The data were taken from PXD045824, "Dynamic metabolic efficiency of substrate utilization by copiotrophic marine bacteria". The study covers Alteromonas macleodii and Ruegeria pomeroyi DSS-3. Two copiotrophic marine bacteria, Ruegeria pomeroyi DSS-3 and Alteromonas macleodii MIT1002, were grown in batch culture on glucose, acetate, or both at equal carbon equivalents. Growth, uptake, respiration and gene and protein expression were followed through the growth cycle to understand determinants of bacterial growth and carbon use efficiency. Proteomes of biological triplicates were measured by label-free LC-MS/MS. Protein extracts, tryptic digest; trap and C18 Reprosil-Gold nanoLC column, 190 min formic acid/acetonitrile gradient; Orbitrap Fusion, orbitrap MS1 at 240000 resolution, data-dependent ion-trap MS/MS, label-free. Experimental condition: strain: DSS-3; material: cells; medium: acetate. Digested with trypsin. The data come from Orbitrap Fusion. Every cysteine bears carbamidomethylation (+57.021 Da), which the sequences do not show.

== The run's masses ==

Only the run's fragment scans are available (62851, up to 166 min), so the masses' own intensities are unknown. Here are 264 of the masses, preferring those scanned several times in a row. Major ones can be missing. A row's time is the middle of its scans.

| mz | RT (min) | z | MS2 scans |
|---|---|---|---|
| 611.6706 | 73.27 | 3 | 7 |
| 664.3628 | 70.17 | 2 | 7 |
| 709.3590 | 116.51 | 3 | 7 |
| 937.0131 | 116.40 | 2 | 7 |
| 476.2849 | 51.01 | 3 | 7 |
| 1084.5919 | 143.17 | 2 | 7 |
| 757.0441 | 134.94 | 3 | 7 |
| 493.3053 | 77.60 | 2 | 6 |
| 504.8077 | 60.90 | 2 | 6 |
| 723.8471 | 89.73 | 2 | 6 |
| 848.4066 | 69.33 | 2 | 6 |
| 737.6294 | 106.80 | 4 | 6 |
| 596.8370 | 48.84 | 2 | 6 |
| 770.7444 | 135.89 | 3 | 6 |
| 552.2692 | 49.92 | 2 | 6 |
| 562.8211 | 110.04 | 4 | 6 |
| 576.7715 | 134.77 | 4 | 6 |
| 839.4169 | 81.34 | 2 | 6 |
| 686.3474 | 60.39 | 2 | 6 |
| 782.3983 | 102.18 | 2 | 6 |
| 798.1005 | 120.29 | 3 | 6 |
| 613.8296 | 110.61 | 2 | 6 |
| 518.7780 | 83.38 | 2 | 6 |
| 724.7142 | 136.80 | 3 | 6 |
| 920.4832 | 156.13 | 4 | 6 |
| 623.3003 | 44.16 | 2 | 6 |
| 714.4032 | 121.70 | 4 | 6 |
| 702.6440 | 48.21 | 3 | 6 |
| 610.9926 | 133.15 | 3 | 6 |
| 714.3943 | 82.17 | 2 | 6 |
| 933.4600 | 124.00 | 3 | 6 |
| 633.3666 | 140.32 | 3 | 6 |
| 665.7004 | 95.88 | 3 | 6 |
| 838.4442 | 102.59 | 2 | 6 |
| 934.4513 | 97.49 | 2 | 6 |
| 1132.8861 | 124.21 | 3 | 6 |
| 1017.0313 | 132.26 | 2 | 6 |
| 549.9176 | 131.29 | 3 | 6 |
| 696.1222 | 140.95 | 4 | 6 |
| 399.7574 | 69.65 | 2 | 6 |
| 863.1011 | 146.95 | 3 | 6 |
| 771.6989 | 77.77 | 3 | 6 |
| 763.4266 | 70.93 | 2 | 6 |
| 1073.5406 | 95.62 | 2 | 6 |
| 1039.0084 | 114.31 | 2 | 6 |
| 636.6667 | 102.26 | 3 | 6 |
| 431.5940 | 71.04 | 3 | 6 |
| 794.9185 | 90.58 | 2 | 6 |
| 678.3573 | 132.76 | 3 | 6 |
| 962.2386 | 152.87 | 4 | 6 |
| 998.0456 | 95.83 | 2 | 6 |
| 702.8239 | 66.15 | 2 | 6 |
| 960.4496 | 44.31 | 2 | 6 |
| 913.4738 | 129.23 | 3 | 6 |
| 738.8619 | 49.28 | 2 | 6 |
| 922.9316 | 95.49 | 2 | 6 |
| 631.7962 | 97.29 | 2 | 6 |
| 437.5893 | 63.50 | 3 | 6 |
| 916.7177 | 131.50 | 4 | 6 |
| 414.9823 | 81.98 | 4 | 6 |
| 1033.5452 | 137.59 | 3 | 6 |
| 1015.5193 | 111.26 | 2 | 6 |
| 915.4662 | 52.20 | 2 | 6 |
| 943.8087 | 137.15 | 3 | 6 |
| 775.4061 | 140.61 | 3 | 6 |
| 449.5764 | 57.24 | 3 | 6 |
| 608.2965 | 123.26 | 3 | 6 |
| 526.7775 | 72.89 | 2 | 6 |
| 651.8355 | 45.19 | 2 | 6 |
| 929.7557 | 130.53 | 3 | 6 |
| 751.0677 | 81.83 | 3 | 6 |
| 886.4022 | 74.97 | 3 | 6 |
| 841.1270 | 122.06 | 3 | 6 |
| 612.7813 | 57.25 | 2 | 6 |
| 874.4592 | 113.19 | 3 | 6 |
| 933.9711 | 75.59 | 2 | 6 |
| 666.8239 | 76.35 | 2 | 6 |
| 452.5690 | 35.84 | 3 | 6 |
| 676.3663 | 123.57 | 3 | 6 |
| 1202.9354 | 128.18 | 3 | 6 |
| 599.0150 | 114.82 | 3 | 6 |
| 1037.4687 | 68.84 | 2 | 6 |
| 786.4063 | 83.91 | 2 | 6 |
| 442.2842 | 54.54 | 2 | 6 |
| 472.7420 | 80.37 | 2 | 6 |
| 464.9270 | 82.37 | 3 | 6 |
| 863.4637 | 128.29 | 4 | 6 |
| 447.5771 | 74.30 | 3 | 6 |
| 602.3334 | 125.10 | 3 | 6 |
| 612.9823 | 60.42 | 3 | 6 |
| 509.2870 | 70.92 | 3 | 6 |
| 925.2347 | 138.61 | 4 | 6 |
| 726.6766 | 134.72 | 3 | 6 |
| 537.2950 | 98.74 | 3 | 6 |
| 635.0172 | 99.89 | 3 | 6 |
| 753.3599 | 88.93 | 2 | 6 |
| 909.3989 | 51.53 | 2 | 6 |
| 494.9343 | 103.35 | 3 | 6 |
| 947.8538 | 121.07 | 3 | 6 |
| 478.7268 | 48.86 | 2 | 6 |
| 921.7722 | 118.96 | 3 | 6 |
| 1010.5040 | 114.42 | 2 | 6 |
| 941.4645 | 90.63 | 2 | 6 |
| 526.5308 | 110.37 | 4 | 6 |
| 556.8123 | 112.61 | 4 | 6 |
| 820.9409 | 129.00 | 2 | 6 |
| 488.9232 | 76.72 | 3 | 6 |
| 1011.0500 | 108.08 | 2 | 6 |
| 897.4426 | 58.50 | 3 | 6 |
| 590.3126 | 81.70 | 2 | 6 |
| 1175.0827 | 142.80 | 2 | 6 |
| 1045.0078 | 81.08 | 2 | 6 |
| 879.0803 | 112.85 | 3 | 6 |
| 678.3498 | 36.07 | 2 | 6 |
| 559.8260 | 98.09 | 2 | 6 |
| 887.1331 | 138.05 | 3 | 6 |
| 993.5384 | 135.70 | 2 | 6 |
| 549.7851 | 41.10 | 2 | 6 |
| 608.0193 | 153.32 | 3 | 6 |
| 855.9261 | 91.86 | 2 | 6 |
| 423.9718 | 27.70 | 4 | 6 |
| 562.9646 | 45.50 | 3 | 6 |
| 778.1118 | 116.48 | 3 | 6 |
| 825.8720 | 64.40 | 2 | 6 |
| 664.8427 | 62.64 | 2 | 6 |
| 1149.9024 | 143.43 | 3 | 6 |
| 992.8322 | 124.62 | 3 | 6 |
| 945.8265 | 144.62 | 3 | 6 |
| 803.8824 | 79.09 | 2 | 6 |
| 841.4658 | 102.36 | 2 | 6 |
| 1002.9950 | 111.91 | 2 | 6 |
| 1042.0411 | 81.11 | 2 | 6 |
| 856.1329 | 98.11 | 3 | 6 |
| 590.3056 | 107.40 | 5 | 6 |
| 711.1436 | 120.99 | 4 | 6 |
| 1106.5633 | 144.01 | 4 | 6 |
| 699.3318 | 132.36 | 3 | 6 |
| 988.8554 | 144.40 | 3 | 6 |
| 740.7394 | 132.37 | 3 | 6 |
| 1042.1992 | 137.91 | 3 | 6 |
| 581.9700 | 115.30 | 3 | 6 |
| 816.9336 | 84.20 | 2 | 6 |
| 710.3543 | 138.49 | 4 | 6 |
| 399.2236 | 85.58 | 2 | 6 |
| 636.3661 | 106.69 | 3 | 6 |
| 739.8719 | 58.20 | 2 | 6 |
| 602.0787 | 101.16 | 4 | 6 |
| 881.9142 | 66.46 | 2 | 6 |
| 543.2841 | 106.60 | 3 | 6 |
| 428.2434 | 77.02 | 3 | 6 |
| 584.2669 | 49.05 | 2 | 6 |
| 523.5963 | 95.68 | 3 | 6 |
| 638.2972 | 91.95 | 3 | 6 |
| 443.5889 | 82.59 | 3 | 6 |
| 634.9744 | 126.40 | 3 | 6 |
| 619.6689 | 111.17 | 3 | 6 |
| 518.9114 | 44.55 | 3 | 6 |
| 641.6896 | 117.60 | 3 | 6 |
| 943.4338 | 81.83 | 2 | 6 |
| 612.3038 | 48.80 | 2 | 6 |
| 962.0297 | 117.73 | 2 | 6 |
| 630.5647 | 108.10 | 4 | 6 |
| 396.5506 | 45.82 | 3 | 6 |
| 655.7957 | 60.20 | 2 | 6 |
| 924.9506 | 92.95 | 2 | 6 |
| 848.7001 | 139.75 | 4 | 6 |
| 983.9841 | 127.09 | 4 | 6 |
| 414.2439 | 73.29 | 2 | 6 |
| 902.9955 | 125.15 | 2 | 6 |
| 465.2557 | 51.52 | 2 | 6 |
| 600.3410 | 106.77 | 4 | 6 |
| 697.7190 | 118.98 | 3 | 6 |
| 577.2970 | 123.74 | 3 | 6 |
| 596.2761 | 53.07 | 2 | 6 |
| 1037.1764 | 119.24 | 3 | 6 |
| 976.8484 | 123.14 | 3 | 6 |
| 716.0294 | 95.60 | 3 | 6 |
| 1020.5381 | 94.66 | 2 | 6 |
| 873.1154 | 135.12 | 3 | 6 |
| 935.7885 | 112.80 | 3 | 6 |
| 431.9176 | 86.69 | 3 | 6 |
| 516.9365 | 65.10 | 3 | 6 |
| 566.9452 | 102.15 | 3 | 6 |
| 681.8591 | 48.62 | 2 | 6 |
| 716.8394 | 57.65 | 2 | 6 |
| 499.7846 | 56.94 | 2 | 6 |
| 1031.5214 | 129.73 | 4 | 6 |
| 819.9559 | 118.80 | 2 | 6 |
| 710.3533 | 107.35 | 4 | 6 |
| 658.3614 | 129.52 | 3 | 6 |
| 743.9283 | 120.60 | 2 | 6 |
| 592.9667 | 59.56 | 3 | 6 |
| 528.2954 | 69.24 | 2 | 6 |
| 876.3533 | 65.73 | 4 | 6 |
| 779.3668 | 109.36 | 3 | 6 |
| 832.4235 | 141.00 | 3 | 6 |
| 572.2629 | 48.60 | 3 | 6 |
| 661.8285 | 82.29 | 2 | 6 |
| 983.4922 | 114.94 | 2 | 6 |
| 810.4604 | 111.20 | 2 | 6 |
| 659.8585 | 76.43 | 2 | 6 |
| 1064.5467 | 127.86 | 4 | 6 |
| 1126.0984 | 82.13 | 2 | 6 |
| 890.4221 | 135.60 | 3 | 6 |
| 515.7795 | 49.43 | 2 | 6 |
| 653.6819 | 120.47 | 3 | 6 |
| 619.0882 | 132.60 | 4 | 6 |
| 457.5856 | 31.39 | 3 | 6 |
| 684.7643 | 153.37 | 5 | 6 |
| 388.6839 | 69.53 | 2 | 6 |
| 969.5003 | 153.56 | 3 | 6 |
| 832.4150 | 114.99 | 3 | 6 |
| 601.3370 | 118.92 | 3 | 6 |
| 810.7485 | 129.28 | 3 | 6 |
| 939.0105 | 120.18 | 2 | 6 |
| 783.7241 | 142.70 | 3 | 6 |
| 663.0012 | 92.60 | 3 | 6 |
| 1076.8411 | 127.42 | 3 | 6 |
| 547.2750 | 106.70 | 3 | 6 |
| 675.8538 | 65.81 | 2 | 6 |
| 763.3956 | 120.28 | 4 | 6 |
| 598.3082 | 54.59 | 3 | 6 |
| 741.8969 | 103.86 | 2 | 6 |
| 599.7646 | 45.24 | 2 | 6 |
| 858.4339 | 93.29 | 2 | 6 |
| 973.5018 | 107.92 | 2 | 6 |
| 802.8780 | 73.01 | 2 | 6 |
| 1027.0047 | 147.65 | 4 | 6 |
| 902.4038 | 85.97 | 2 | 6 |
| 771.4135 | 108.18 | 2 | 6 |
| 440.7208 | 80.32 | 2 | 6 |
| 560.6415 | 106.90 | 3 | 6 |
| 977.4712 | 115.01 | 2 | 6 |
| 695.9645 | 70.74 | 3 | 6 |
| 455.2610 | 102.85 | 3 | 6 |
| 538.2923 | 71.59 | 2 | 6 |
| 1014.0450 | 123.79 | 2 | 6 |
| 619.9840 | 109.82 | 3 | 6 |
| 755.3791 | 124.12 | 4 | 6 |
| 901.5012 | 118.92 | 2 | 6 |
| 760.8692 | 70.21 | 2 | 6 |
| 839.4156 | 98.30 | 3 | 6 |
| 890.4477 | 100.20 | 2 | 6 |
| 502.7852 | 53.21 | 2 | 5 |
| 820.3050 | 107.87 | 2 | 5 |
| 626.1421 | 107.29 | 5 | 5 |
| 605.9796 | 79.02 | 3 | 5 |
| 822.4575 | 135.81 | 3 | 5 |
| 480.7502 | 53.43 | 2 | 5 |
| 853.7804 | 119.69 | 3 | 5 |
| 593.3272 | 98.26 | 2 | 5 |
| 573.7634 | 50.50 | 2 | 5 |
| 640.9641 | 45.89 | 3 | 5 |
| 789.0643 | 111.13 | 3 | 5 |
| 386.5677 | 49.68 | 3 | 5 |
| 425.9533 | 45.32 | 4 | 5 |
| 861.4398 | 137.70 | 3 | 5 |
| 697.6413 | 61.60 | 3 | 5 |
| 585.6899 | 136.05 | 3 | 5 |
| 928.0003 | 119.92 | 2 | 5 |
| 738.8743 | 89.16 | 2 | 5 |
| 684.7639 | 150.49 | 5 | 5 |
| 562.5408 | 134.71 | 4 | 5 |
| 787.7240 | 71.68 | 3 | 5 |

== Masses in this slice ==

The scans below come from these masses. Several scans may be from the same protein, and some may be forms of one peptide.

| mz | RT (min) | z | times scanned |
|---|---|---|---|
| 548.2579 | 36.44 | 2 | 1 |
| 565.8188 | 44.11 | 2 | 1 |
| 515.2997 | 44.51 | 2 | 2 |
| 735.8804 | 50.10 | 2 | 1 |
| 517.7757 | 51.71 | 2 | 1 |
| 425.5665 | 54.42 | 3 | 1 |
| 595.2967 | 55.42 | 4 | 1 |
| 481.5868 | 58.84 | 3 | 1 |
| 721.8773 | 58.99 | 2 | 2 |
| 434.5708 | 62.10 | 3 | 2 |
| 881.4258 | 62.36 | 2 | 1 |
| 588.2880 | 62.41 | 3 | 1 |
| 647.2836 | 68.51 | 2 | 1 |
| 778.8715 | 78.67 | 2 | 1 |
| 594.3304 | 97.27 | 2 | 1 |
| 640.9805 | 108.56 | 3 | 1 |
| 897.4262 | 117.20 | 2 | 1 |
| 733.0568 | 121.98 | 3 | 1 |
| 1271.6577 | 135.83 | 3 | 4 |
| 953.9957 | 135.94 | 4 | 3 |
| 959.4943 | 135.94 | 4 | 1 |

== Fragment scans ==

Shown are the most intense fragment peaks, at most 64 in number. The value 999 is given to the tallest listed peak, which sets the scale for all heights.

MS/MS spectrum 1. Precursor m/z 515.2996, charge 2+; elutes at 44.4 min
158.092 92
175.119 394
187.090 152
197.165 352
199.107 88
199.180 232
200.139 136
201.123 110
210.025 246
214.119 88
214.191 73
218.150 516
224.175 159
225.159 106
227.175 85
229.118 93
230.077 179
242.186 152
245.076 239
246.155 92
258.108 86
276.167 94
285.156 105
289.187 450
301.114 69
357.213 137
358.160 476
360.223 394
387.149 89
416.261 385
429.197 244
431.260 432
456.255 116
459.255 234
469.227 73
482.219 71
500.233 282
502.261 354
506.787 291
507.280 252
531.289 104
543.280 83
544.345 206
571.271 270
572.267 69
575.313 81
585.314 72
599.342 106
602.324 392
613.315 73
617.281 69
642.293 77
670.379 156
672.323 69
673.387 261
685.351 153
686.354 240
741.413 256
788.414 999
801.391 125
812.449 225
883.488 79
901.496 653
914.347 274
Ions assigned: y2 +AK at 218.15 | y3 +A at 289.19 | y4 +A at 360.22 | y5 +A at 431.26 | y6 +I at 544.35 | y7 +E at 673.39 | y8 +D at 788.41 | y9 +L at 901.50 | b2 +KL at 242.19 | b3 +D at 357.21 | b5 +EI at 599.34 | b6 +A at 670.38 | b7 +A at 741.41 | b8 +A at 812.45 | b9 +A at 883.49 | y2-H2O at 200.14 | y2-NH3 at 201.12 | b2-H2O at 224.18 | b2-NH3 at 225.16 | b4-NH3 at 469.23 | a2 at 214.19 | prec-NH3^2+ at 506.79 | AAA internal at 214.12 | LD internal at 229.12 | DE internal at 245.08 | AAAA internal at 285.16 | LDE internal at 358.16 | DEIA internal at 429.20
Sequence: KLDEIAAAAK
Confidence in the match: firm, 99%
Source protein: Uncharacterized protein (SPO0311, Q5LXA5)

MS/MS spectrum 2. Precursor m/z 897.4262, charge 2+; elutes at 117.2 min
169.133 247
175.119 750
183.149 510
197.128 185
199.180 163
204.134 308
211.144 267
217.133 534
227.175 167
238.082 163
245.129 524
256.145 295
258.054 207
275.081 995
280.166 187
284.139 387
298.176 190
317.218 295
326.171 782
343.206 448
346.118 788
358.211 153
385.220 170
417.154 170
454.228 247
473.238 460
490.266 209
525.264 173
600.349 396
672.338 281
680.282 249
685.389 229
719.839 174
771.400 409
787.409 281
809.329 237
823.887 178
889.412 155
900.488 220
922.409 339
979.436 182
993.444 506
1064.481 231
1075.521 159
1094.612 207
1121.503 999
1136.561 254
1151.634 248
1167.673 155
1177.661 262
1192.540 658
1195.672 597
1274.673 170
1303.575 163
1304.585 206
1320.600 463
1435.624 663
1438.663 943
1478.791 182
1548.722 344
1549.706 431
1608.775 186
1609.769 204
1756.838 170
Ions assigned: y1 +R at 175.12 | y5 at 680.28 | y6 +E at 809.33 | y7 +L at 922.41 | y8 +A at 993.44 | y9 +A at 1064.48 | y10 +G at 1121.50 | y11 +A at 1192.54 | y12 +Q at 1320.60 | y13 +D at 1435.62 | y14 +L at 1548.72 | b2 +FP at 245.13 | b3 +L at 358.21 | b4 +D at 473.24 | b6 +QA at 672.34 | y12-NH3 at 1303.58 | a2 at 217.13 | PLD internal at 326.17 | PLDQ internal at 454.23 | PLDQA internal at 525.26 | y12-NH3 isotope at 1304.59
Sequence: FPLDQAGAALEMMQDR with an M+1 precursor
Confidence in the match: firm, 99%
Source protein: Oxidoreductase, zinc-binding dehydrogenase family (SPO1969, Q5LS01)

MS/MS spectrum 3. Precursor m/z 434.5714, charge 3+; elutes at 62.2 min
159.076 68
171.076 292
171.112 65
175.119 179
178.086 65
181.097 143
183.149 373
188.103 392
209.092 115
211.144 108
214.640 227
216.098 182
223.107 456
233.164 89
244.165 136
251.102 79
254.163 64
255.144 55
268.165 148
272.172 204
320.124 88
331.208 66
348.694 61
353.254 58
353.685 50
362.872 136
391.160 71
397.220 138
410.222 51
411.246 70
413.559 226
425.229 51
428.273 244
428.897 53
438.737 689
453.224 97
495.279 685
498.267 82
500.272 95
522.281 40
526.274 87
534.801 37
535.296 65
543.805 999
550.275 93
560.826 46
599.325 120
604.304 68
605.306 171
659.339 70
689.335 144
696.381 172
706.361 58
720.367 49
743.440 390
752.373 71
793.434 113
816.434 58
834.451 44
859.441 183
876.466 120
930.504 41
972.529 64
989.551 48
Ions assigned: y1 +R at 175.12 | y2 +P at 272.17 | y3 +R at 428.27 | y3^2+ at 214.64 | y5 +YD at 706.36 | y5^2+ at 353.69 | y7 +GL at 876.47 | y7^2+ at 438.74 | y8 +L at 989.55 | y8^2+ at 495.28 | y9^2+ +P at 543.81 | y9^3+ at 362.87 | b2 +NT at 216.10 | y2-H2O at 254.16 | y2-NH3 at 255.14 | y3-NH3 at 411.25 | y4-NH3 at 526.27 | y5-NH3 at 689.34 | y7-NH3 at 859.44 | y8-NH3 at 972.53 | y9-H2O^2+ at 534.80 | y9-NH3^2+ at 535.30 | a2 at 188.10 | prec-NH3^3+ at 428.90 | LG internal at 171.11 | PL-CO internal at 183.15 | PL internal at 211.14 | PLG internal at 268.17 | PLGLYD internal at 659.34
Sequence: NTPLGLYDRPR
Confidence in the match: firm, 99%
Source protein: Uncharacterized protein (SPO0311, Q5LXA5)

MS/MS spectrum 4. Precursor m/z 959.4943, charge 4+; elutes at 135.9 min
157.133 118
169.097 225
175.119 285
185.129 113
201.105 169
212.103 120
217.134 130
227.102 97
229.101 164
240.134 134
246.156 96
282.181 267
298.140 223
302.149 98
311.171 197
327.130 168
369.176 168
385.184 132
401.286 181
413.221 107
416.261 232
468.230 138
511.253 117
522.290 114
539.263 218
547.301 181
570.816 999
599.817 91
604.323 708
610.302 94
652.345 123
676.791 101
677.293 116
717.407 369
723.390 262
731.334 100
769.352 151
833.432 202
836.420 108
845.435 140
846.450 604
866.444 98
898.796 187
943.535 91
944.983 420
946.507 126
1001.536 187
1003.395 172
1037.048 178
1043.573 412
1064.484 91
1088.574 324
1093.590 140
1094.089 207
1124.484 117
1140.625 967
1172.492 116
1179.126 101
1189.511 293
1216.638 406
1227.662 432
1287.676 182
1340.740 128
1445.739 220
Ions assigned: y1 +R at 175.12 | y3 +LI at 401.29 | y7 at 833.43 | y9 +PL at 1043.57 | y9^2+ at 522.29 | y10 +P at 1140.63 | y10^2+ at 570.82 | y11 +S at 1227.66 | y12 +L at 1340.74 | y18^2+ at 944.98 | y19^2+ +L at 1001.54 | y20^2+ +A at 1037.05 | y21^2+ +L at 1093.59 | b2 +AL at 185.13 | b3 +P at 282.18 | b4 +M at 413.22 | b7 +PAA at 652.35 | b8 +A at 723.39 | a2 at 157.13 | PA internal at 169.10 | PM-CO internal at 201.11 | PE internal at 227.10 | PM internal at 229.10 | PAA internal at 240.13 | APE internal at 298.14 | PAAA internal at 311.17 | AAPE internal at 369.18 | PMPAA internal at 468.23 | PMPAAA internal at 539.26 | y21^2+ isotope at 1094.09
Sequence: ALPMPAAAPESAEDQGLLALGTPAEALSPPLSTEDLIR with a sodium ion in place of a proton (+21.982 Da); the site is not settled
Confidence in the match: tentative, 40%
Source protein: Uncharacterized protein (SPO0311, Q5LXA5), if the peptide is right

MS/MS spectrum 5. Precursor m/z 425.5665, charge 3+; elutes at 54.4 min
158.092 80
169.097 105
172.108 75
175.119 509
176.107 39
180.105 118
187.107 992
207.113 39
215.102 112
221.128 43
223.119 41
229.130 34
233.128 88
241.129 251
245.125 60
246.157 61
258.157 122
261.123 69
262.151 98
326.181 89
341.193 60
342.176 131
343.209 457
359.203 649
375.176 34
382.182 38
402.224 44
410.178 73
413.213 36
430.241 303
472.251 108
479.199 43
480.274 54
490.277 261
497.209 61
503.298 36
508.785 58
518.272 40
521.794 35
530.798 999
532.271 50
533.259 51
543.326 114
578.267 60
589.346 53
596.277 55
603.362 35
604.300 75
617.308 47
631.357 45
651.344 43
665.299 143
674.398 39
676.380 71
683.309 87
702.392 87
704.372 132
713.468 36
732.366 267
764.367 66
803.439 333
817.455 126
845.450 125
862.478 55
Ions assigned: y1 +R at 175.12 | y2 +S at 262.15 | y3 +P at 359.20 | y3^2+ at 180.11 | y4 +A at 430.24 | y5 +L at 543.33 | y7 +PY at 803.44 | y7^2+ at 402.22 | y8^2+ +R at 480.27 | y9^2+ +T at 530.80 | b2 +DV at 215.10 | b4 +TR at 472.25 | b6 +PY at 732.37 | b7 +L at 845.45 | y1-NH3 at 158.09 | y2-NH3 at 245.13 | y3-H2O at 341.19 | y3-NH3 at 342.18 | y4-NH3 at 413.21 | y4-NH3^2+ at 207.11 | y9-H2O^2+ at 521.79 | a2 at 187.11 | a6 at 704.37 | a7 at 817.46 | AP internal at 169.10 | PY-CO internal at 233.13 | TR internal at 258.16 | PY internal at 261.12 | TRPY internal at 518.27
Sequence: DVTRPYLAPSR
Confidence in the match: firm, 99%
Source protein: DUF2948 domain-containing protein (SPOA0138, Q5LL89)
Likely co-fragmented peptide: SGGAHSVSVFPAR (3+), giving y2 at 246.16 | y3 at 343.21 | b5 at 410.18 | y4 at 490.28 | b6 at 497.21 | y5 at 589.35 | b7 at 596.28 | y6 at 676.38 | b8 at 683.31 | y8 at 862.48

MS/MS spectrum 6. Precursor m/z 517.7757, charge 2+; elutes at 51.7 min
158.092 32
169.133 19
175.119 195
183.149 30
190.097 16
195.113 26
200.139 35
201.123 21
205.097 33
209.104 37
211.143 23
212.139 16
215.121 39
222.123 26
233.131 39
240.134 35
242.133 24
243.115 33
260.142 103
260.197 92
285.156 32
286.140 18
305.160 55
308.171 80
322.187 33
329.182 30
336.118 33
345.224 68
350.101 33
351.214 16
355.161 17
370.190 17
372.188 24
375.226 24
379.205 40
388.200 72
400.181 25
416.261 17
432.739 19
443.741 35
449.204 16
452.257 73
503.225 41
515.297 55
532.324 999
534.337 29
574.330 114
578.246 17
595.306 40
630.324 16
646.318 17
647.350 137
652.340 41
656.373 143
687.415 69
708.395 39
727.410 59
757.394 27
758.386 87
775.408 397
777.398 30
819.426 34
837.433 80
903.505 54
Ions assigned: y1 +R at 175.12 | y2 +F at 322.19 | y4 +PI at 532.32 | y5 +D at 647.35 | y6 +Q at 775.41 | y7 +K at 903.51 | y7^2+ at 452.26 | b2 +MK at 260.14 | b3 +Q at 388.20 | b4 +D at 503.23 | y1-NH3 at 158.09 | y2-NH3 at 305.16 | y4-NH3 at 515.30 | y5-NH3 at 630.32 | y6-H2O at 757.39 | y6-NH3 at 758.39 | y6-H2O^2+ at 379.21 | y7-NH3^2+ at 443.74 | b2-H2O at 242.13 | b2-NH3 at 243.12 | b3-H2O at 370.19 | PI-CO internal at 183.15 | PI internal at 211.14 | KQD internal at 372.19
Sequence: MKQDPIFR
Confidence in the match: firm, 99%
Source protein: Uncharacterized protein (SPO0311, Q5LXA5)

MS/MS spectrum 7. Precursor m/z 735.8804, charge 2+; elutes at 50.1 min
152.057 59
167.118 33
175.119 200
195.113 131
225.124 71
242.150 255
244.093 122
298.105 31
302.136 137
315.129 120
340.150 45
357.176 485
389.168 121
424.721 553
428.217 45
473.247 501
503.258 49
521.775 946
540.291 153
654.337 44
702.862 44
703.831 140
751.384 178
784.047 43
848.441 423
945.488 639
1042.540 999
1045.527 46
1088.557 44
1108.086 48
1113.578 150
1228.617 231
Ions assigned: nothing assigned
Sequence: none found
Part of the spectrum fits: LQDAPPPPNPGGGPR (2+), giving y1 at 175.12 | b2 at 242.15 | b3 at 357.18 | b4 at 428.22 | y6 at 540.29 | y8 at 751.38 | y9 at 848.44 | y10 at 945.49 | y11 at 1042.54 | y12 at 1113.58

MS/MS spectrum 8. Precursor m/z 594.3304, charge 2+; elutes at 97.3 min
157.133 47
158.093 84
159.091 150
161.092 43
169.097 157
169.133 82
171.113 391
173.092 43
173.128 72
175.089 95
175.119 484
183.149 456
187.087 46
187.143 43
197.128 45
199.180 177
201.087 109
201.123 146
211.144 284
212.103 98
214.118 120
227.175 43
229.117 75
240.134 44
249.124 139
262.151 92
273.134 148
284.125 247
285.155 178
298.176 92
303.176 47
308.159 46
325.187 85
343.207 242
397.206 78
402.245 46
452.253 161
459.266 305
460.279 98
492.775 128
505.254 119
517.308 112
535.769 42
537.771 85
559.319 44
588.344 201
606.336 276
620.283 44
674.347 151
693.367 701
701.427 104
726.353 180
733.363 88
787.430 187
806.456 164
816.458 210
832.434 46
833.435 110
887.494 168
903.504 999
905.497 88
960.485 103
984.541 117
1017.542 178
Ions assigned: y1 +R at 175.12 | y4 +GLG at 402.25 | y5 +G at 459.27 | y6 +F at 606.34 | y7 +S at 693.37 | y8 +L at 806.46 | y9 +P at 903.50 | y9^2+ at 452.25 | y10 +N at 1017.54 | b2 +AV at 171.11 | b3 +N at 285.16 | y1-NH3 at 158.09 | PLS internal at 298.18 | NPL internal at 325.19
Sequence: AVNPLSFGGLGR
Confidence in the match: firm, 99%
Source protein: NnrU family protein (SPO1134, Q5LUC0)
Likely co-fragmented peptide: MAPADLAAALSR (2+), giving y2 at 262.15 | y5 at 517.31 | y6 at 588.34 | y7 at 701.43 | y8 at 816.46 | y9 at 887.49 | y10 at 984.54

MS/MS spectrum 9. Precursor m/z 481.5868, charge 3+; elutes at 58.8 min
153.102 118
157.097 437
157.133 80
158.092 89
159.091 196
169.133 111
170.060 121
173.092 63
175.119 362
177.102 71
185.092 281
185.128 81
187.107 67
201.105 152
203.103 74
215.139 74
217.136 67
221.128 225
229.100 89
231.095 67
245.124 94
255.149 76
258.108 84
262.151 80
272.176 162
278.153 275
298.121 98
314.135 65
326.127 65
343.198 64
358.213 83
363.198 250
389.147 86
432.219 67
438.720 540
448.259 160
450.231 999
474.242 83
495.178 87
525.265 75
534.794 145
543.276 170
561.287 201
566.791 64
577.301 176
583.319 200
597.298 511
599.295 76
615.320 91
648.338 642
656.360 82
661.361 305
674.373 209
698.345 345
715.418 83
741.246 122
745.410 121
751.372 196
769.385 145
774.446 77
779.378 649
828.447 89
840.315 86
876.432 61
Ions assigned: y1 +R at 175.12 | y2 +S at 262.15 | y3 +T at 363.20 | y4 +S at 450.23 | y5 +F at 597.30 | y6 +T at 698.35 | y7 +A at 769.39 | b5 at 561.29 | b6 +L at 674.37 | b7 +A at 745.41 | y1-NH3 at 158.09 | y2-NH3 at 245.12 | y4-H2O at 432.22 | y7-H2O at 751.37 | b5-H2O at 543.28 | b6-H2O at 656.36 | b8-H2O at 828.45
Sequence: KTETTLATFSTSR
Confidence in the match: firm, 99%
Source protein: Uncharacterized protein (SPO0311, Q5LXA5)

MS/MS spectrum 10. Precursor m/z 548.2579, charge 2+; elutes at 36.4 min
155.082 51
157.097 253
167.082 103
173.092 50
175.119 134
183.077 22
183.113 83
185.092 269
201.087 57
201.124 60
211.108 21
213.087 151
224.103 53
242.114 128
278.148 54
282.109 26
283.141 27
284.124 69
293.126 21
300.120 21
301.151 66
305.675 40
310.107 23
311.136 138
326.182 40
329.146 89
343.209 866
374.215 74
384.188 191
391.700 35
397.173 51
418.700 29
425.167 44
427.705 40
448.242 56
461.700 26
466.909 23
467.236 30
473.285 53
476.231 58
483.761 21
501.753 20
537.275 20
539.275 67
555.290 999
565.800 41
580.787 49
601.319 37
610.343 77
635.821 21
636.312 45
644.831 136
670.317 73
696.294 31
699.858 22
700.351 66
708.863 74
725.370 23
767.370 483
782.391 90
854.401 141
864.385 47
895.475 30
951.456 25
Ions assigned: y1 +R at 175.12 | y3 +PA at 343.21 | y5 +PD at 555.29 | y5^2+ at 278.15 | y6 +D at 670.32 | y7 +P at 767.37 | y7^2+ at 384.19 | y8 +S at 854.40 | y8^2+ at 427.71 | y9 +P at 951.46 | y9^2+ at 476.23 | b3 +SGP at 242.11 | b4 +S at 329.15 | y3-NH3 at 326.18 | y5-H2O at 537.28 | y8-H2O^2+ at 418.70 | b3-H2O at 224.10 | b4-H2O at 311.14 | a4 at 301.15 | GP internal at 155.08 | PS-CO internal at 157.10 | PS-H2O internal at 167.08 | PS internal at 185.09 | PD internal at 213.09 | SPD-H2O internal at 282.11 | DPA internal at 284.12 | SPD internal at 300.12 | PSPD internal at 397.17 | PDPD internal at 425.17
Sequence: SGPSPDPDPAR
Confidence in the match: firm, 99%
Source protein: Uncharacterized protein (SPO0311, Q5LXA5)
Likely co-fragmented peptide: EALGDHVAQR (2+), giving b2 at 201.09 | y3 at 374.22 | y4 at 473.29 | y5 at 610.34 | y6 at 725.37 | y7 at 782.39 | y8 at 895.48

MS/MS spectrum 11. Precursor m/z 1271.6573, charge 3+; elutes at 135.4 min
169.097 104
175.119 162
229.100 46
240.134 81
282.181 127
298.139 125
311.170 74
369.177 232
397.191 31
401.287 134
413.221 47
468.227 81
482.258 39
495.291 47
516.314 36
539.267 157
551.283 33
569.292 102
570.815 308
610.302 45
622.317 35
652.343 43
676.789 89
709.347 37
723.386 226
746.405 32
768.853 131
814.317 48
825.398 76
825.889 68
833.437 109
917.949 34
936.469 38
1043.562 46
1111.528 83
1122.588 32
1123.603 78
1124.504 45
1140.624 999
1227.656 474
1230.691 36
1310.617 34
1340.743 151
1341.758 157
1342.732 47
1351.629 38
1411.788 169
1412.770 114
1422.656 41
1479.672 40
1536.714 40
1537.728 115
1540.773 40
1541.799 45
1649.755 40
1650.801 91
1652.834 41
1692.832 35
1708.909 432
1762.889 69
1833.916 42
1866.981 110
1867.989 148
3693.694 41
Ions assigned: y1 +R at 175.12 | y3 +LI at 401.29 | y4 +D at 516.31 | y6 +TE at 746.41 | y7 +S at 833.44 | y9 +PL at 1043.56 | y10 +P at 1140.62 | y10^2+ at 570.82 | y11 +S at 1227.66 | y12 +L at 1340.74 | y13 +A at 1411.79 | y16 +PAE at 1708.91 | y18 +GT at 1866.98 | b3 +ALP at 282.18 | b4 +M at 413.22 | b7 +PAA at 652.34 | b8 +A at 723.39 | b14 at 1351.63 | b15 +Q at 1479.67 | b16 +G at 1536.71 | b19 +LLA at 1833.92 | y10-NH3 at 1123.60 | PA internal at 169.10 | PM internal at 229.10 | PAA internal at 240.13 | APE internal at 298.14 | PAAA internal at 311.17 | AAPE internal at 369.18 | PMPA internal at 397.19 | PMPAA internal at 468.23 | PAEAL internal at 482.26 | PMPAAA internal at 539.27 | PAEALS internal at 569.29 | y18 isotope at 1867.99
Sequence: ALPMPAAAPESAEDQGLLALGTPAEALSPPLSTEDLIR
Confidence in the match: firm, 98%
Source protein: Uncharacterized protein (SPO0311, Q5LXA5)

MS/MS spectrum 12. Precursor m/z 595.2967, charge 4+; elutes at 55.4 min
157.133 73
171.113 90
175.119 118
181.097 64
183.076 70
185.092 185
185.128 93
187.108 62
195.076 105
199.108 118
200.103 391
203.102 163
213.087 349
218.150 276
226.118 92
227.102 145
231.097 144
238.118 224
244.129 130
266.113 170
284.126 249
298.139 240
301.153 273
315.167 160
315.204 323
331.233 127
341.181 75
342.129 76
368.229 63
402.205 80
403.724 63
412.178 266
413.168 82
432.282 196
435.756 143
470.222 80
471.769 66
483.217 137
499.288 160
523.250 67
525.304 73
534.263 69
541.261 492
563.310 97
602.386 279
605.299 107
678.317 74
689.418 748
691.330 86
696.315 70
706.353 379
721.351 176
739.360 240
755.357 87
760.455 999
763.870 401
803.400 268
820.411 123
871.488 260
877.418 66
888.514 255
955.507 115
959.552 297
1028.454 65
Ions assigned: y2 +AK at 218.15 | y3 +P at 315.20 | y5 +PS at 499.29 | y8 +YRH at 955.51 | y10^2+ +AV at 563.31 | y13^2+ +GND at 706.35 | y14^2+ +D at 763.87 | y15^2+ +I at 820.41 | b2 +KD at 244.13 | b3 +P at 341.18 | b4 +E at 470.22 | b5 +A at 541.26 | b7 +PT at 739.36 | y14-NH3^2+ at 755.36 | b2-H2O at 226.12 | b2-NH3 at 227.10 | b5-H2O at 523.25 | b7-H2O at 721.35 | PEA internal at 298.14 | DPE internal at 342.13 | DPEA internal at 413.17
Sequence: KDPEAPTIDGNDAVYRHPSPAK
Confidence in the match: firm, 99%
Source protein: N-acetyltransferase domain-containing protein (SPO3251, Q5LNF4)

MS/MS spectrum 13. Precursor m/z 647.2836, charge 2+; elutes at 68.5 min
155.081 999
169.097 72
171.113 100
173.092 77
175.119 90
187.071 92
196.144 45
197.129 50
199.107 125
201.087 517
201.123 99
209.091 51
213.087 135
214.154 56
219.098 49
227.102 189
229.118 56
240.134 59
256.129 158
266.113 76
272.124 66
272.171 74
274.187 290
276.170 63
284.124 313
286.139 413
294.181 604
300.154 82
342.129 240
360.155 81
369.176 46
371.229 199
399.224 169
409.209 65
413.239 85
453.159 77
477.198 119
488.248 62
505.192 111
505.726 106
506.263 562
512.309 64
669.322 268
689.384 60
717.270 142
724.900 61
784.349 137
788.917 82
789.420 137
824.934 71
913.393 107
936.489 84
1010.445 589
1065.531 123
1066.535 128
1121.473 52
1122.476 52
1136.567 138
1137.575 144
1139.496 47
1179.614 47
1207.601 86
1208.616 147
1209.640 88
Ions assigned: y2 +FK at 294.18 | y3 +D at 409.21 | y4 +P at 506.26 | y5 +Y at 669.32 | y6 +D at 784.35 | y7 +E at 913.39 | y8 +P at 1010.45 | y8^2+ at 505.73 | y9 +E at 1139.50 | b2 +GP at 155.08 | b3 +E at 284.12 | y2-H2O at 276.17 | y4-H2O at 488.25 | y9-H2O at 1121.47 | b3-H2O at 266.11 | a3 at 256.13 | PE-CO internal at 199.11 | PE-H2O internal at 209.09 | PD internal at 213.09 | PE internal at 227.10 | PED internal at 342.13 | PDF internal at 360.16 | PEDY internal at 505.19 | PEDYPD internal at 717.27 | y9-H2O isotope at 1122.48
Sequence: GPEPEDYPDFK
Confidence in the match: firm, 99%
Source protein: N-acetyltransferase domain-containing protein (SPO3251, Q5LNF4)

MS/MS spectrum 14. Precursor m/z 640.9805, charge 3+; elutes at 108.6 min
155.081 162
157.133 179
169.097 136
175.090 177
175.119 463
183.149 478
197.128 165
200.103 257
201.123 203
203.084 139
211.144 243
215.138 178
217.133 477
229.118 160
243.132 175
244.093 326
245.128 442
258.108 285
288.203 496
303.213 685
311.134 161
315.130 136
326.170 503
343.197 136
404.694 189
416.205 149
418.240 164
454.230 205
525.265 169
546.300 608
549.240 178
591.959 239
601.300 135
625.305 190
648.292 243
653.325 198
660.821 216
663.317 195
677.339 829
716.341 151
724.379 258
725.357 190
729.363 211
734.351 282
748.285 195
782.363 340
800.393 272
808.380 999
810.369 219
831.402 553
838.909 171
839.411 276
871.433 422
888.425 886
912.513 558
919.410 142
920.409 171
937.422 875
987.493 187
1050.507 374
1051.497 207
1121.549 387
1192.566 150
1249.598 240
Ions assigned: y2 +RK at 303.21 | y3 +D at 418.24 | y4 +Q at 546.30 | y5 +M at 677.34 | y6 +M at 808.38 | y6^2+ at 404.69 | y7 +E at 937.42 | y8 +L at 1050.51 | y9 +A at 1121.55 | y11 +GA at 1249.60 | y11^2+ at 625.31 | y12^2+ +A at 660.82 | y14^2+ +DQ at 782.36 | y15^2+ +L at 838.91 | y16^3+ +P at 591.96 | b2 +FP at 245.13 | b5 +LDQ at 601.30 | b7 +AG at 729.36 | b8 +A at 800.39 | b9 +A at 871.43 | y7-H2O at 919.41 | y13-NH3^2+ at 716.34 | a2 at 217.13 | PL-CO internal at 183.15 | QA internal at 200.10 | LD-CO internal at 201.12 | PL internal at 211.14 | LE-CO internal at 215.14 | LD internal at 229.12 | LE internal at 243.13 | DQ internal at 244.09 | DQA internal at 315.13 | PLD internal at 326.17 | PLDQ internal at 454.23 | PLDQA internal at 525.27 | y15^2+ isotope at 839.41
Sequence: FPLDQAGAALEMMQDRK
Confidence in the match: firm, 99%
Source protein: Oxidoreductase, zinc-binding dehydrogenase family (SPO1969, Q5LS01)

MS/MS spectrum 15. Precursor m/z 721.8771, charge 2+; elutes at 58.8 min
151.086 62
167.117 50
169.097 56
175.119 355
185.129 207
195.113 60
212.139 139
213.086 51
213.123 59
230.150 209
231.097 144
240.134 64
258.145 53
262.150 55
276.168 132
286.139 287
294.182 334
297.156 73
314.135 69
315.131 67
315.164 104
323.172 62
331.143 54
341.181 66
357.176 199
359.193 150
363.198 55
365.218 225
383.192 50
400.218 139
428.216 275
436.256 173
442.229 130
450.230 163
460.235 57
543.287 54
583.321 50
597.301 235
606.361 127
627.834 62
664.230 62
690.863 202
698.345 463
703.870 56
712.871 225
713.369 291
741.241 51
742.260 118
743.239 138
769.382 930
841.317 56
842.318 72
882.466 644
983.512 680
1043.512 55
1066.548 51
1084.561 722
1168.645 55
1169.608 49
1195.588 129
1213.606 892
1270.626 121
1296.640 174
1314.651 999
Same neutral mass as scan 9, in a different charge state and at about the same time. Recurring here: scan 9's y1, y2, y3, y4, y5, y6 and y7.
Ions assigned: y1 +R at 175.12 | y2 +S at 262.15 | y3 +T at 363.20 | y4 +S at 450.23 | y5 +F at 597.30 | y6 +T at 698.35 | y7 +A at 769.38 | y8 +L at 882.47 | y9 +T at 983.51 | y10 +T at 1084.56 | y11 +E at 1213.61 | y12 +T at 1314.65 | b2 +KT at 230.15 | b3 +E at 359.19 | b4 +T at 460.24 | y10-H2O at 1066.55 | y11-H2O at 1195.59 | y12-H2O at 1296.64 | b2-H2O at 212.14 | b2-NH3 at 213.12 | b3-H2O at 341.18 | b4-H2O at 442.23 | prec-H2O^2+ at 712.87 | prec-NH3^2+ at 713.37 | LA internal at 185.13 | TE-H2O internal at 213.09 | TE internal at 231.10
Sequence: KTETTLATFSTSR
Confidence in the match: firm, 99%
Source protein: Uncharacterized protein (SPO0311, Q5LXA5)

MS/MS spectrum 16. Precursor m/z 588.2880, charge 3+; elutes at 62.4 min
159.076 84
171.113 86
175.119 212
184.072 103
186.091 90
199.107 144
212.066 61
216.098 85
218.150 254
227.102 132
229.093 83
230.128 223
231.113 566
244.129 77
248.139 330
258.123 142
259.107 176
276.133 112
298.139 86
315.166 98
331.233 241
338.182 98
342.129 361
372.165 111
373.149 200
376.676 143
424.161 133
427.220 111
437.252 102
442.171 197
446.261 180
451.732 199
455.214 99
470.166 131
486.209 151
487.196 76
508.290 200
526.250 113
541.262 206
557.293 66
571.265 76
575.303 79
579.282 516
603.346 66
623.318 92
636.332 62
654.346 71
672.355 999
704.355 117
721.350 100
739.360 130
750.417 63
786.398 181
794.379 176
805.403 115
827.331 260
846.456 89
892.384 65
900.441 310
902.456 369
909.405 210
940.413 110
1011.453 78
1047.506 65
Ions assigned: y1 +R at 175.12 | y2 +Y at 338.18 | y3 +V at 437.25 | y4 +A at 508.29 | y5 +D at 623.32 | y7 +GN at 794.38 | y8 +D at 909.41 | y8^2+ at 455.21 | b2 +KD at 244.13 | b5 +PEA at 541.26 | b7 +PT at 739.36 | y8-NH3 at 892.38 | b2-NH3 at 227.10 | b7-H2O at 721.35
Sequence: KDPEAPTIDGNDAVYR with an M+2 precursor
Confidence in the match: firm, 99%
Source protein: N-acetyltransferase domain-containing protein (SPO3251, Q5LNF4)

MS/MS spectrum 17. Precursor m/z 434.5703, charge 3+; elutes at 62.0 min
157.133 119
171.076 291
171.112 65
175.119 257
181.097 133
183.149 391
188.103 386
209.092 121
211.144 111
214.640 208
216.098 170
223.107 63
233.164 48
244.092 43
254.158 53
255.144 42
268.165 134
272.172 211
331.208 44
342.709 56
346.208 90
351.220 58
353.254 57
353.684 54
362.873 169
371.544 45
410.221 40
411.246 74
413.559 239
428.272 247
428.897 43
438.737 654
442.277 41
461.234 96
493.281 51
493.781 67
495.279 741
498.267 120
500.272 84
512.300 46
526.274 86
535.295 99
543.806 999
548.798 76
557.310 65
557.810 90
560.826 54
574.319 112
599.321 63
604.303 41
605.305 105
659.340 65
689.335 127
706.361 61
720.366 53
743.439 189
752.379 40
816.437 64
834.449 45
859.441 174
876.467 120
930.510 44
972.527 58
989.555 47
The same precursor as scan 3 and at about the same time. The peaks in common include that scan's y5, y5^2+, y7, y7^2+, y8, y8^2+, y9^2+ and y9^3+.
Ions assigned: y1 +R at 175.12 | y2 +P at 272.17 | y3 +R at 428.27 | y3^2+ at 214.64 | y5 +YD at 706.36 | y5^2+ at 353.68 | y7 +GL at 876.47 | y7^2+ at 438.74 | y8 +L at 989.56 | y8^2+ at 495.28 | y9^2+ +P at 543.81 | y9^3+ at 362.87 | b2 +NT at 216.10 | y2-NH3 at 255.14 | y3-NH3 at 411.25 | y4-NH3 at 526.27 | y5-NH3 at 689.34 | y7-NH3 at 859.44 | y8-NH3 at 972.53 | y9-NH3^2+ at 535.30 | a2 at 188.10 | prec-NH3^3+ at 428.90 | LG internal at 171.11 | PL-CO internal at 183.15 | PL internal at 211.14 | PLG internal at 268.17 | PLGLYD internal at 659.34
Sequence: NTPLGLYDRPR
Confidence in the match: firm, 99%
Source protein: Uncharacterized protein (SPO0311, Q5LXA5)

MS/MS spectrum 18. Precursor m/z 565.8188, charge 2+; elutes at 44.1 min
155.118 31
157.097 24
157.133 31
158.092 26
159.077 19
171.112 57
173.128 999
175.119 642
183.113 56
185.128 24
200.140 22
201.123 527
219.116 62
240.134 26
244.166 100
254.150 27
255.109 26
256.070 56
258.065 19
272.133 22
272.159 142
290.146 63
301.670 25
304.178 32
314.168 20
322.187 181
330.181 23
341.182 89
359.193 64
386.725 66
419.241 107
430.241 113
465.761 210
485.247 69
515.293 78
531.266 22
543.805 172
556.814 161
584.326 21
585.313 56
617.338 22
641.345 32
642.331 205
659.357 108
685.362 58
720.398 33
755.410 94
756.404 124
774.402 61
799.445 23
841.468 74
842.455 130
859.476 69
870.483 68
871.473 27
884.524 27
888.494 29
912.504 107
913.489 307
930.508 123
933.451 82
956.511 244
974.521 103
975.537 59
Ions assigned: y1 +R at 175.12 | y2 +D at 290.15 | y5^2+ +GVR at 301.67 | y6 +G at 659.36 | y6^2+ at 330.18 | y7^2+ +L at 386.73 | y8 +S at 859.48 | y8^2+ at 430.24 | y9 +A at 930.51 | y9^2+ at 465.76 | y10^2+ +V at 515.29 | b2 +TV at 201.12 | b3 +A at 272.16 | b4 +S at 359.19 | b10 at 956.51 | y1-NH3 at 158.09 | y2-H2O at 272.13 | y5-H2O at 584.33 | y5-NH3 at 585.31 | y6-H2O at 641.35 | y6-NH3 at 642.33 | y7-NH3 at 755.41 | y8-H2O at 841.47 | y8-NH3 at 842.46 | y9-H2O at 912.50 | y9-NH3 at 913.49 | b2-H2O at 183.11 | b3-H2O at 254.15 | b4-H2O at 341.18 | a2 at 173.13 | a3 at 244.17 | prec-H2O^2+ at 556.81 | GV internal at 157.10 | AS internal at 159.08 | VA internal at 171.11
Sequence: TVASLGGVRDR
Confidence in the match: firm, 99%
Source protein: Uncharacterized protein (SPO0311, Q5LXA5)

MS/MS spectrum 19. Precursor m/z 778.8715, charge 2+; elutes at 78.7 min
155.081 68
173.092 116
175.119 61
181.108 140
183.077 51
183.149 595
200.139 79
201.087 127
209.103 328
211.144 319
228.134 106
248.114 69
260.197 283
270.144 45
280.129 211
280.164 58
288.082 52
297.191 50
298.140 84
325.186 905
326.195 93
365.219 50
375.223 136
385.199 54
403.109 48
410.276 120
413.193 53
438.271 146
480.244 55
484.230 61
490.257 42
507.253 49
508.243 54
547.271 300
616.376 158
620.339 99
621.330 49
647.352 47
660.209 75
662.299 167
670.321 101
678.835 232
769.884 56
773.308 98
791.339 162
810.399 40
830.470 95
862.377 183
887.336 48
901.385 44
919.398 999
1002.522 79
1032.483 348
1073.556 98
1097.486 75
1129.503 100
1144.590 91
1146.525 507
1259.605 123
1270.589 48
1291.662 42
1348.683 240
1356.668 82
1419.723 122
Ions assigned: y2 +LK at 260.20 | y3 +D at 375.22 | y5 +GD at 547.27 | y6 +D at 662.30 | y7 +E at 791.34 | y8 +A at 862.38 | y9 +G at 919.40 | y10 +L at 1032.48 | y11 +N at 1146.53 | y12 +L at 1259.61 | y13 +P at 1356.67 | y13^2+ at 678.84 | b2 +EA at 201.09 | b3 +P at 298.14 | y9-H2O at 901.39 | y11-NH3 at 1129.50 | y13-NH3^2+ at 670.32 | b2-H2O at 183.08 | b3-H2O at 280.13 | b5-H2O at 507.25 | b5-NH3 at 508.24 | b6-H2O at 620.34 | a2 at 173.09 | a3 at 270.14 | PL-CO internal at 183.15 | LN-CO internal at 200.14 | PL internal at 211.14 | LN internal at 228.13 | DGD internal at 288.08 | PLN internal at 325.19 | DGDD internal at 403.11 | PLNL internal at 438.27
Sequence: EAPLNLGAEDGDDLK
Confidence in the match: firm, 99%
Source protein: DUF2948 domain-containing protein (SPOA0138, Q5LL89)

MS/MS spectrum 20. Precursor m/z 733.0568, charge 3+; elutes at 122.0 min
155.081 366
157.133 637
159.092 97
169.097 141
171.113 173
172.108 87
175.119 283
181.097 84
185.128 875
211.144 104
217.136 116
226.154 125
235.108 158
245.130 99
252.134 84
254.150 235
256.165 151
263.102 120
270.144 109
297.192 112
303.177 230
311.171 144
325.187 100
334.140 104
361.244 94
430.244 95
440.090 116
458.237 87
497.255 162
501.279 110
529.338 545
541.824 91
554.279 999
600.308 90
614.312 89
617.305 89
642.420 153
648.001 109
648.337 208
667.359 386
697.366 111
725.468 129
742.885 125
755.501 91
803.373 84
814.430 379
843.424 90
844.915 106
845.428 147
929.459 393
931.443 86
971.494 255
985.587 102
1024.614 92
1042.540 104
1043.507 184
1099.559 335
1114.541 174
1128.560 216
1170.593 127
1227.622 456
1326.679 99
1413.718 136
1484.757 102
Ions assigned: y1 +R at 175.12 | y2 +Q at 303.18 | y4 +GH at 497.26 | y5 +G at 554.28 | y6 +L at 667.36 | y7 +F at 814.43 | y8 +D at 929.46 | y9 +L at 1042.54 | y10 +G at 1099.56 | y11 +A at 1170.59 | y12 +G at 1227.62 | y12^2+ at 614.31 | y13 +V at 1326.68 | y14 +S at 1413.72 | y15 +A at 1484.76 | y15^2+ at 742.89 | y20^2+ at 971.49 | y20^3+ at 648.00 | b2 +AL at 185.13 | b3 +A at 256.17 | a2 at 157.13 | PG internal at 155.08 | AP internal at 169.10 | GL internal at 171.11 | DF-CO internal at 235.11 | PGV internal at 254.15 | DF internal at 263.10 | PGVG internal at 311.17 | APGV internal at 325.19 | PGVGF internal at 458.24 | y20^3+ isotope at 648.34
Sequence: ALAPGVGFASVGAGLDFLGGHQR
Confidence in the match: firm, 99%
Source protein: Glycosyl transferase, WecB/TagA/CpsF family (SPO0851, Q5LV51)

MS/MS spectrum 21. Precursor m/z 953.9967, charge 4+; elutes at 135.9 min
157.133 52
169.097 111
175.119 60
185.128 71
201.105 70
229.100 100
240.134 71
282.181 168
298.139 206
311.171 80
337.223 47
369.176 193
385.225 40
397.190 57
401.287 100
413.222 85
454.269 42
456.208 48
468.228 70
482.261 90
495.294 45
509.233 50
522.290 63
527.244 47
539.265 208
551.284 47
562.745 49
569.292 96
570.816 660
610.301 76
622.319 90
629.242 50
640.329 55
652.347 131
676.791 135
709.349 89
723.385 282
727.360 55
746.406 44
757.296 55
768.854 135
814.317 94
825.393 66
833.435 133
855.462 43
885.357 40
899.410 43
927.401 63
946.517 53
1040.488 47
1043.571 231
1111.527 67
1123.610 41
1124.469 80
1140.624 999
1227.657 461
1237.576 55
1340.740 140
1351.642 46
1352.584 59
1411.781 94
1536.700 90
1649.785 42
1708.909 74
The same neutral mass as scan 11, in a different charge state. Shared peaks include scan 11's y7, y9, y10, y10^2+, y11, y12, y13 and y16.
Ions assigned: y1 +R at 175.12 | y3 +LI at 401.29 | y6 +TED at 746.41 | y7 +S at 833.44 | y8 +L at 946.52 | y9 +P at 1043.57 | y9^2+ at 522.29 | y10 +P at 1140.62 | y10^2+ at 570.82 | y11 +S at 1227.66 | y12 +L at 1340.74 | y13 +A at 1411.78 | y16 +PAE at 1708.91 | b2 +AL at 185.13 | b3 +P at 282.18 | b4 +M at 413.22 | b7 +PAA at 652.35 | b8 +A at 723.39 | b16 at 1536.70 | b17 +L at 1649.79 | a2 at 157.13 | a4 at 385.23 | PA internal at 169.10 | PM-CO internal at 201.11 | PM internal at 229.10 | PAA internal at 240.13 | APE internal at 298.14 | PAAA internal at 311.17 | AAPE internal at 369.18 | PMPA internal at 397.19 | PMPAA internal at 468.23 | PAEAL internal at 482.26 | PMPAAA internal at 539.27 | PAEALS internal at 569.29 | PESAED internal at 629.24
Sequence: ALPMPAAAPESAEDQGLLALGTPAEALSPPLSTEDLIR
Confidence in the match: firm, 99%
Source protein: Uncharacterized protein (SPO0311, Q5LXA5)

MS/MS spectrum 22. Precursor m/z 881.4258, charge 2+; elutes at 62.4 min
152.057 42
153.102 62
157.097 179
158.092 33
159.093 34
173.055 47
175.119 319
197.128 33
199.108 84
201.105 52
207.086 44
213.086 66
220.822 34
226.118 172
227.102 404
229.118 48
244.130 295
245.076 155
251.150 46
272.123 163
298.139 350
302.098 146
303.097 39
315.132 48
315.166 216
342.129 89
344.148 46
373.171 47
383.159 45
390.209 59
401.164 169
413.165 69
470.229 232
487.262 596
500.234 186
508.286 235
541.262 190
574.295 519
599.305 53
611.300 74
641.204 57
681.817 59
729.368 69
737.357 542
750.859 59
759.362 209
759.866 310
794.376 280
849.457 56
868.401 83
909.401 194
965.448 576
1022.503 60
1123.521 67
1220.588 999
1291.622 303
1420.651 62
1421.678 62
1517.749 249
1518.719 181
Ions assigned: y1 +R at 175.12 | y4 +AVY at 508.29 | y6 +ND at 737.36 | y7 +G at 794.38 | y8 +D at 909.40 | y9 +I at 1022.50 | y10 +T at 1123.52 | y11 +P at 1220.59 | y12 +A at 1291.62 | y13 +E at 1420.65 | y14^2+ +P at 759.36 | b2 +KD at 244.13 | b4 +PE at 470.23 | b5 +A at 541.26 | y1-NH3 at 158.09 | y14-NH3^2+ at 750.86 | b2-H2O at 226.12 | b2-NH3 at 227.10 | DG internal at 173.06 | PT internal at 199.11 | DP internal at 213.09 | ID internal at 229.12 | PEA internal at 298.14 | DPE internal at 342.13 | DPEA internal at 413.17 | y14^2+ isotope at 759.87
Sequence: KDPEAPTIDGNDAVYR with an M+1 precursor
Confidence in the match: firm, 98%
Source protein: N-acetyltransferase domain-containing protein (SPO3251, Q5LNF4)

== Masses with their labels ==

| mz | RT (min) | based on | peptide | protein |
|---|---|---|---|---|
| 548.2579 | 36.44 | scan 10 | SGPSPDPDPAR | Uncharacterized protein (Q5LXA5) |
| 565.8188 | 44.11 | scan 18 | TVASLGGVRDR | Uncharacterized protein (Q5LXA5) |
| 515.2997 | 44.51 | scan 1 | KLDEIAAAAK | Uncharacterized protein (Q5LXA5) |
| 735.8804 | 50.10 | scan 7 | unassigned | - |
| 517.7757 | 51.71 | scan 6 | MKQDPIFR | Uncharacterized protein (Q5LXA5) |
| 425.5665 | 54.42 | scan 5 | DVTRPYLAPSR | DUF2948 domain-containing protein (Q5LL89) |
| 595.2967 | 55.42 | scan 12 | KDPEAPTIDGNDAVYRHPSPAK | N-acetyltransferase domain-containing protein (Q5LNF4) |
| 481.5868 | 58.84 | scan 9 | KTETTLATFSTSR | Uncharacterized protein (Q5LXA5) |
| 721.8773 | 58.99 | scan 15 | KTETTLATFSTSR | Uncharacterized protein (Q5LXA5) |
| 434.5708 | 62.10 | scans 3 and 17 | NTPLGLYDRPR | Uncharacterized protein (Q5LXA5) |
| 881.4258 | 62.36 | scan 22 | KDPEAPTIDGNDAVYR with an M+1 precursor | N-acetyltransferase domain-containing protein (Q5LNF4) |
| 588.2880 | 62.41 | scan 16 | KDPEAPTIDGNDAVYR with an M+2 precursor | N-acetyltransferase domain-containing protein (Q5LNF4) |
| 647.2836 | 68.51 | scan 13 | GPEPEDYPDFK | N-acetyltransferase domain-containing protein (Q5LNF4) |
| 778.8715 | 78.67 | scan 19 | EAPLNLGAEDGDDLK | DUF2948 domain-containing protein (Q5LL89) |
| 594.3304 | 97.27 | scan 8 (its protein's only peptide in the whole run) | AVNPLSFGGLGR | NnrU family protein (Q5LUC0) (rests on one peptide) |
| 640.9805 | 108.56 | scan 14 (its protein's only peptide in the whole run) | FPLDQAGAALEMMQDRK | Oxidoreductase, zinc-binding dehydrogenase family (Q5LS01) (rests on one peptide) |
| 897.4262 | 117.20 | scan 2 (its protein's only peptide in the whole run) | FPLDQAGAALEMMQDR with an M+1 precursor | Oxidoreductase, zinc-binding dehydrogenase family (Q5LS01) (rests on one peptide) |
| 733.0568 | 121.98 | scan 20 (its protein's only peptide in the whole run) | ALAPGVGFASVGAGLDFLGGHQR | Glycosyl transferase, WecB/TagA/CpsF family (Q5LV51) (rests on one peptide) |
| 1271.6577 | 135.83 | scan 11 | ALPMPAAAPESAEDQGLLALGTPAEALSPPLSTEDLIR | Uncharacterized protein (Q5LXA5) |
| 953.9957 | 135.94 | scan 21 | ALPMPAAAPESAEDQGLLALGTPAEALSPPLSTEDLIR | Uncharacterized protein (Q5LXA5) |
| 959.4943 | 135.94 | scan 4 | ALPMPAAAPESAEDQGLLALGTPAEALSPPLSTEDLIR plus a sodium ion in place of a proton (+21.982 Da), site not determined (only a guess) | Uncharacterized protein (Q5LXA5), if the peptide is right |

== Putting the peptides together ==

- Scans 1, 3, 6, 9, 10, 11, 15, 17, 18 and 21: 7 peptides of Uncharacterized protein (SPO0311, Q5LXA5). These scans cover residues 2-23, 125-147, 151-188, 259-269 and 279-286 of its 335 residues. Scan 4 may belong here too.
- Scans 2 and 14: 2 peptides of Oxidoreductase, zinc-binding dehydrogenase family (SPO1969, Q5LS01). These scans cover residues 305-321 of its 330 residues.
- Scans 5 and 19: 2 peptides of DUF2948 domain-containing protein (SPOA0138, Q5LL89). These scans cover residues 11-25 and 141-151 of its 158 residues.
- Scans 12, 13, 16 and 22: 3 peptides of N-acetyltransferase domain-containing protein (SPO3251, Q5LNF4). These scans cover residues 17-27 and 149-170 of its 200 residues.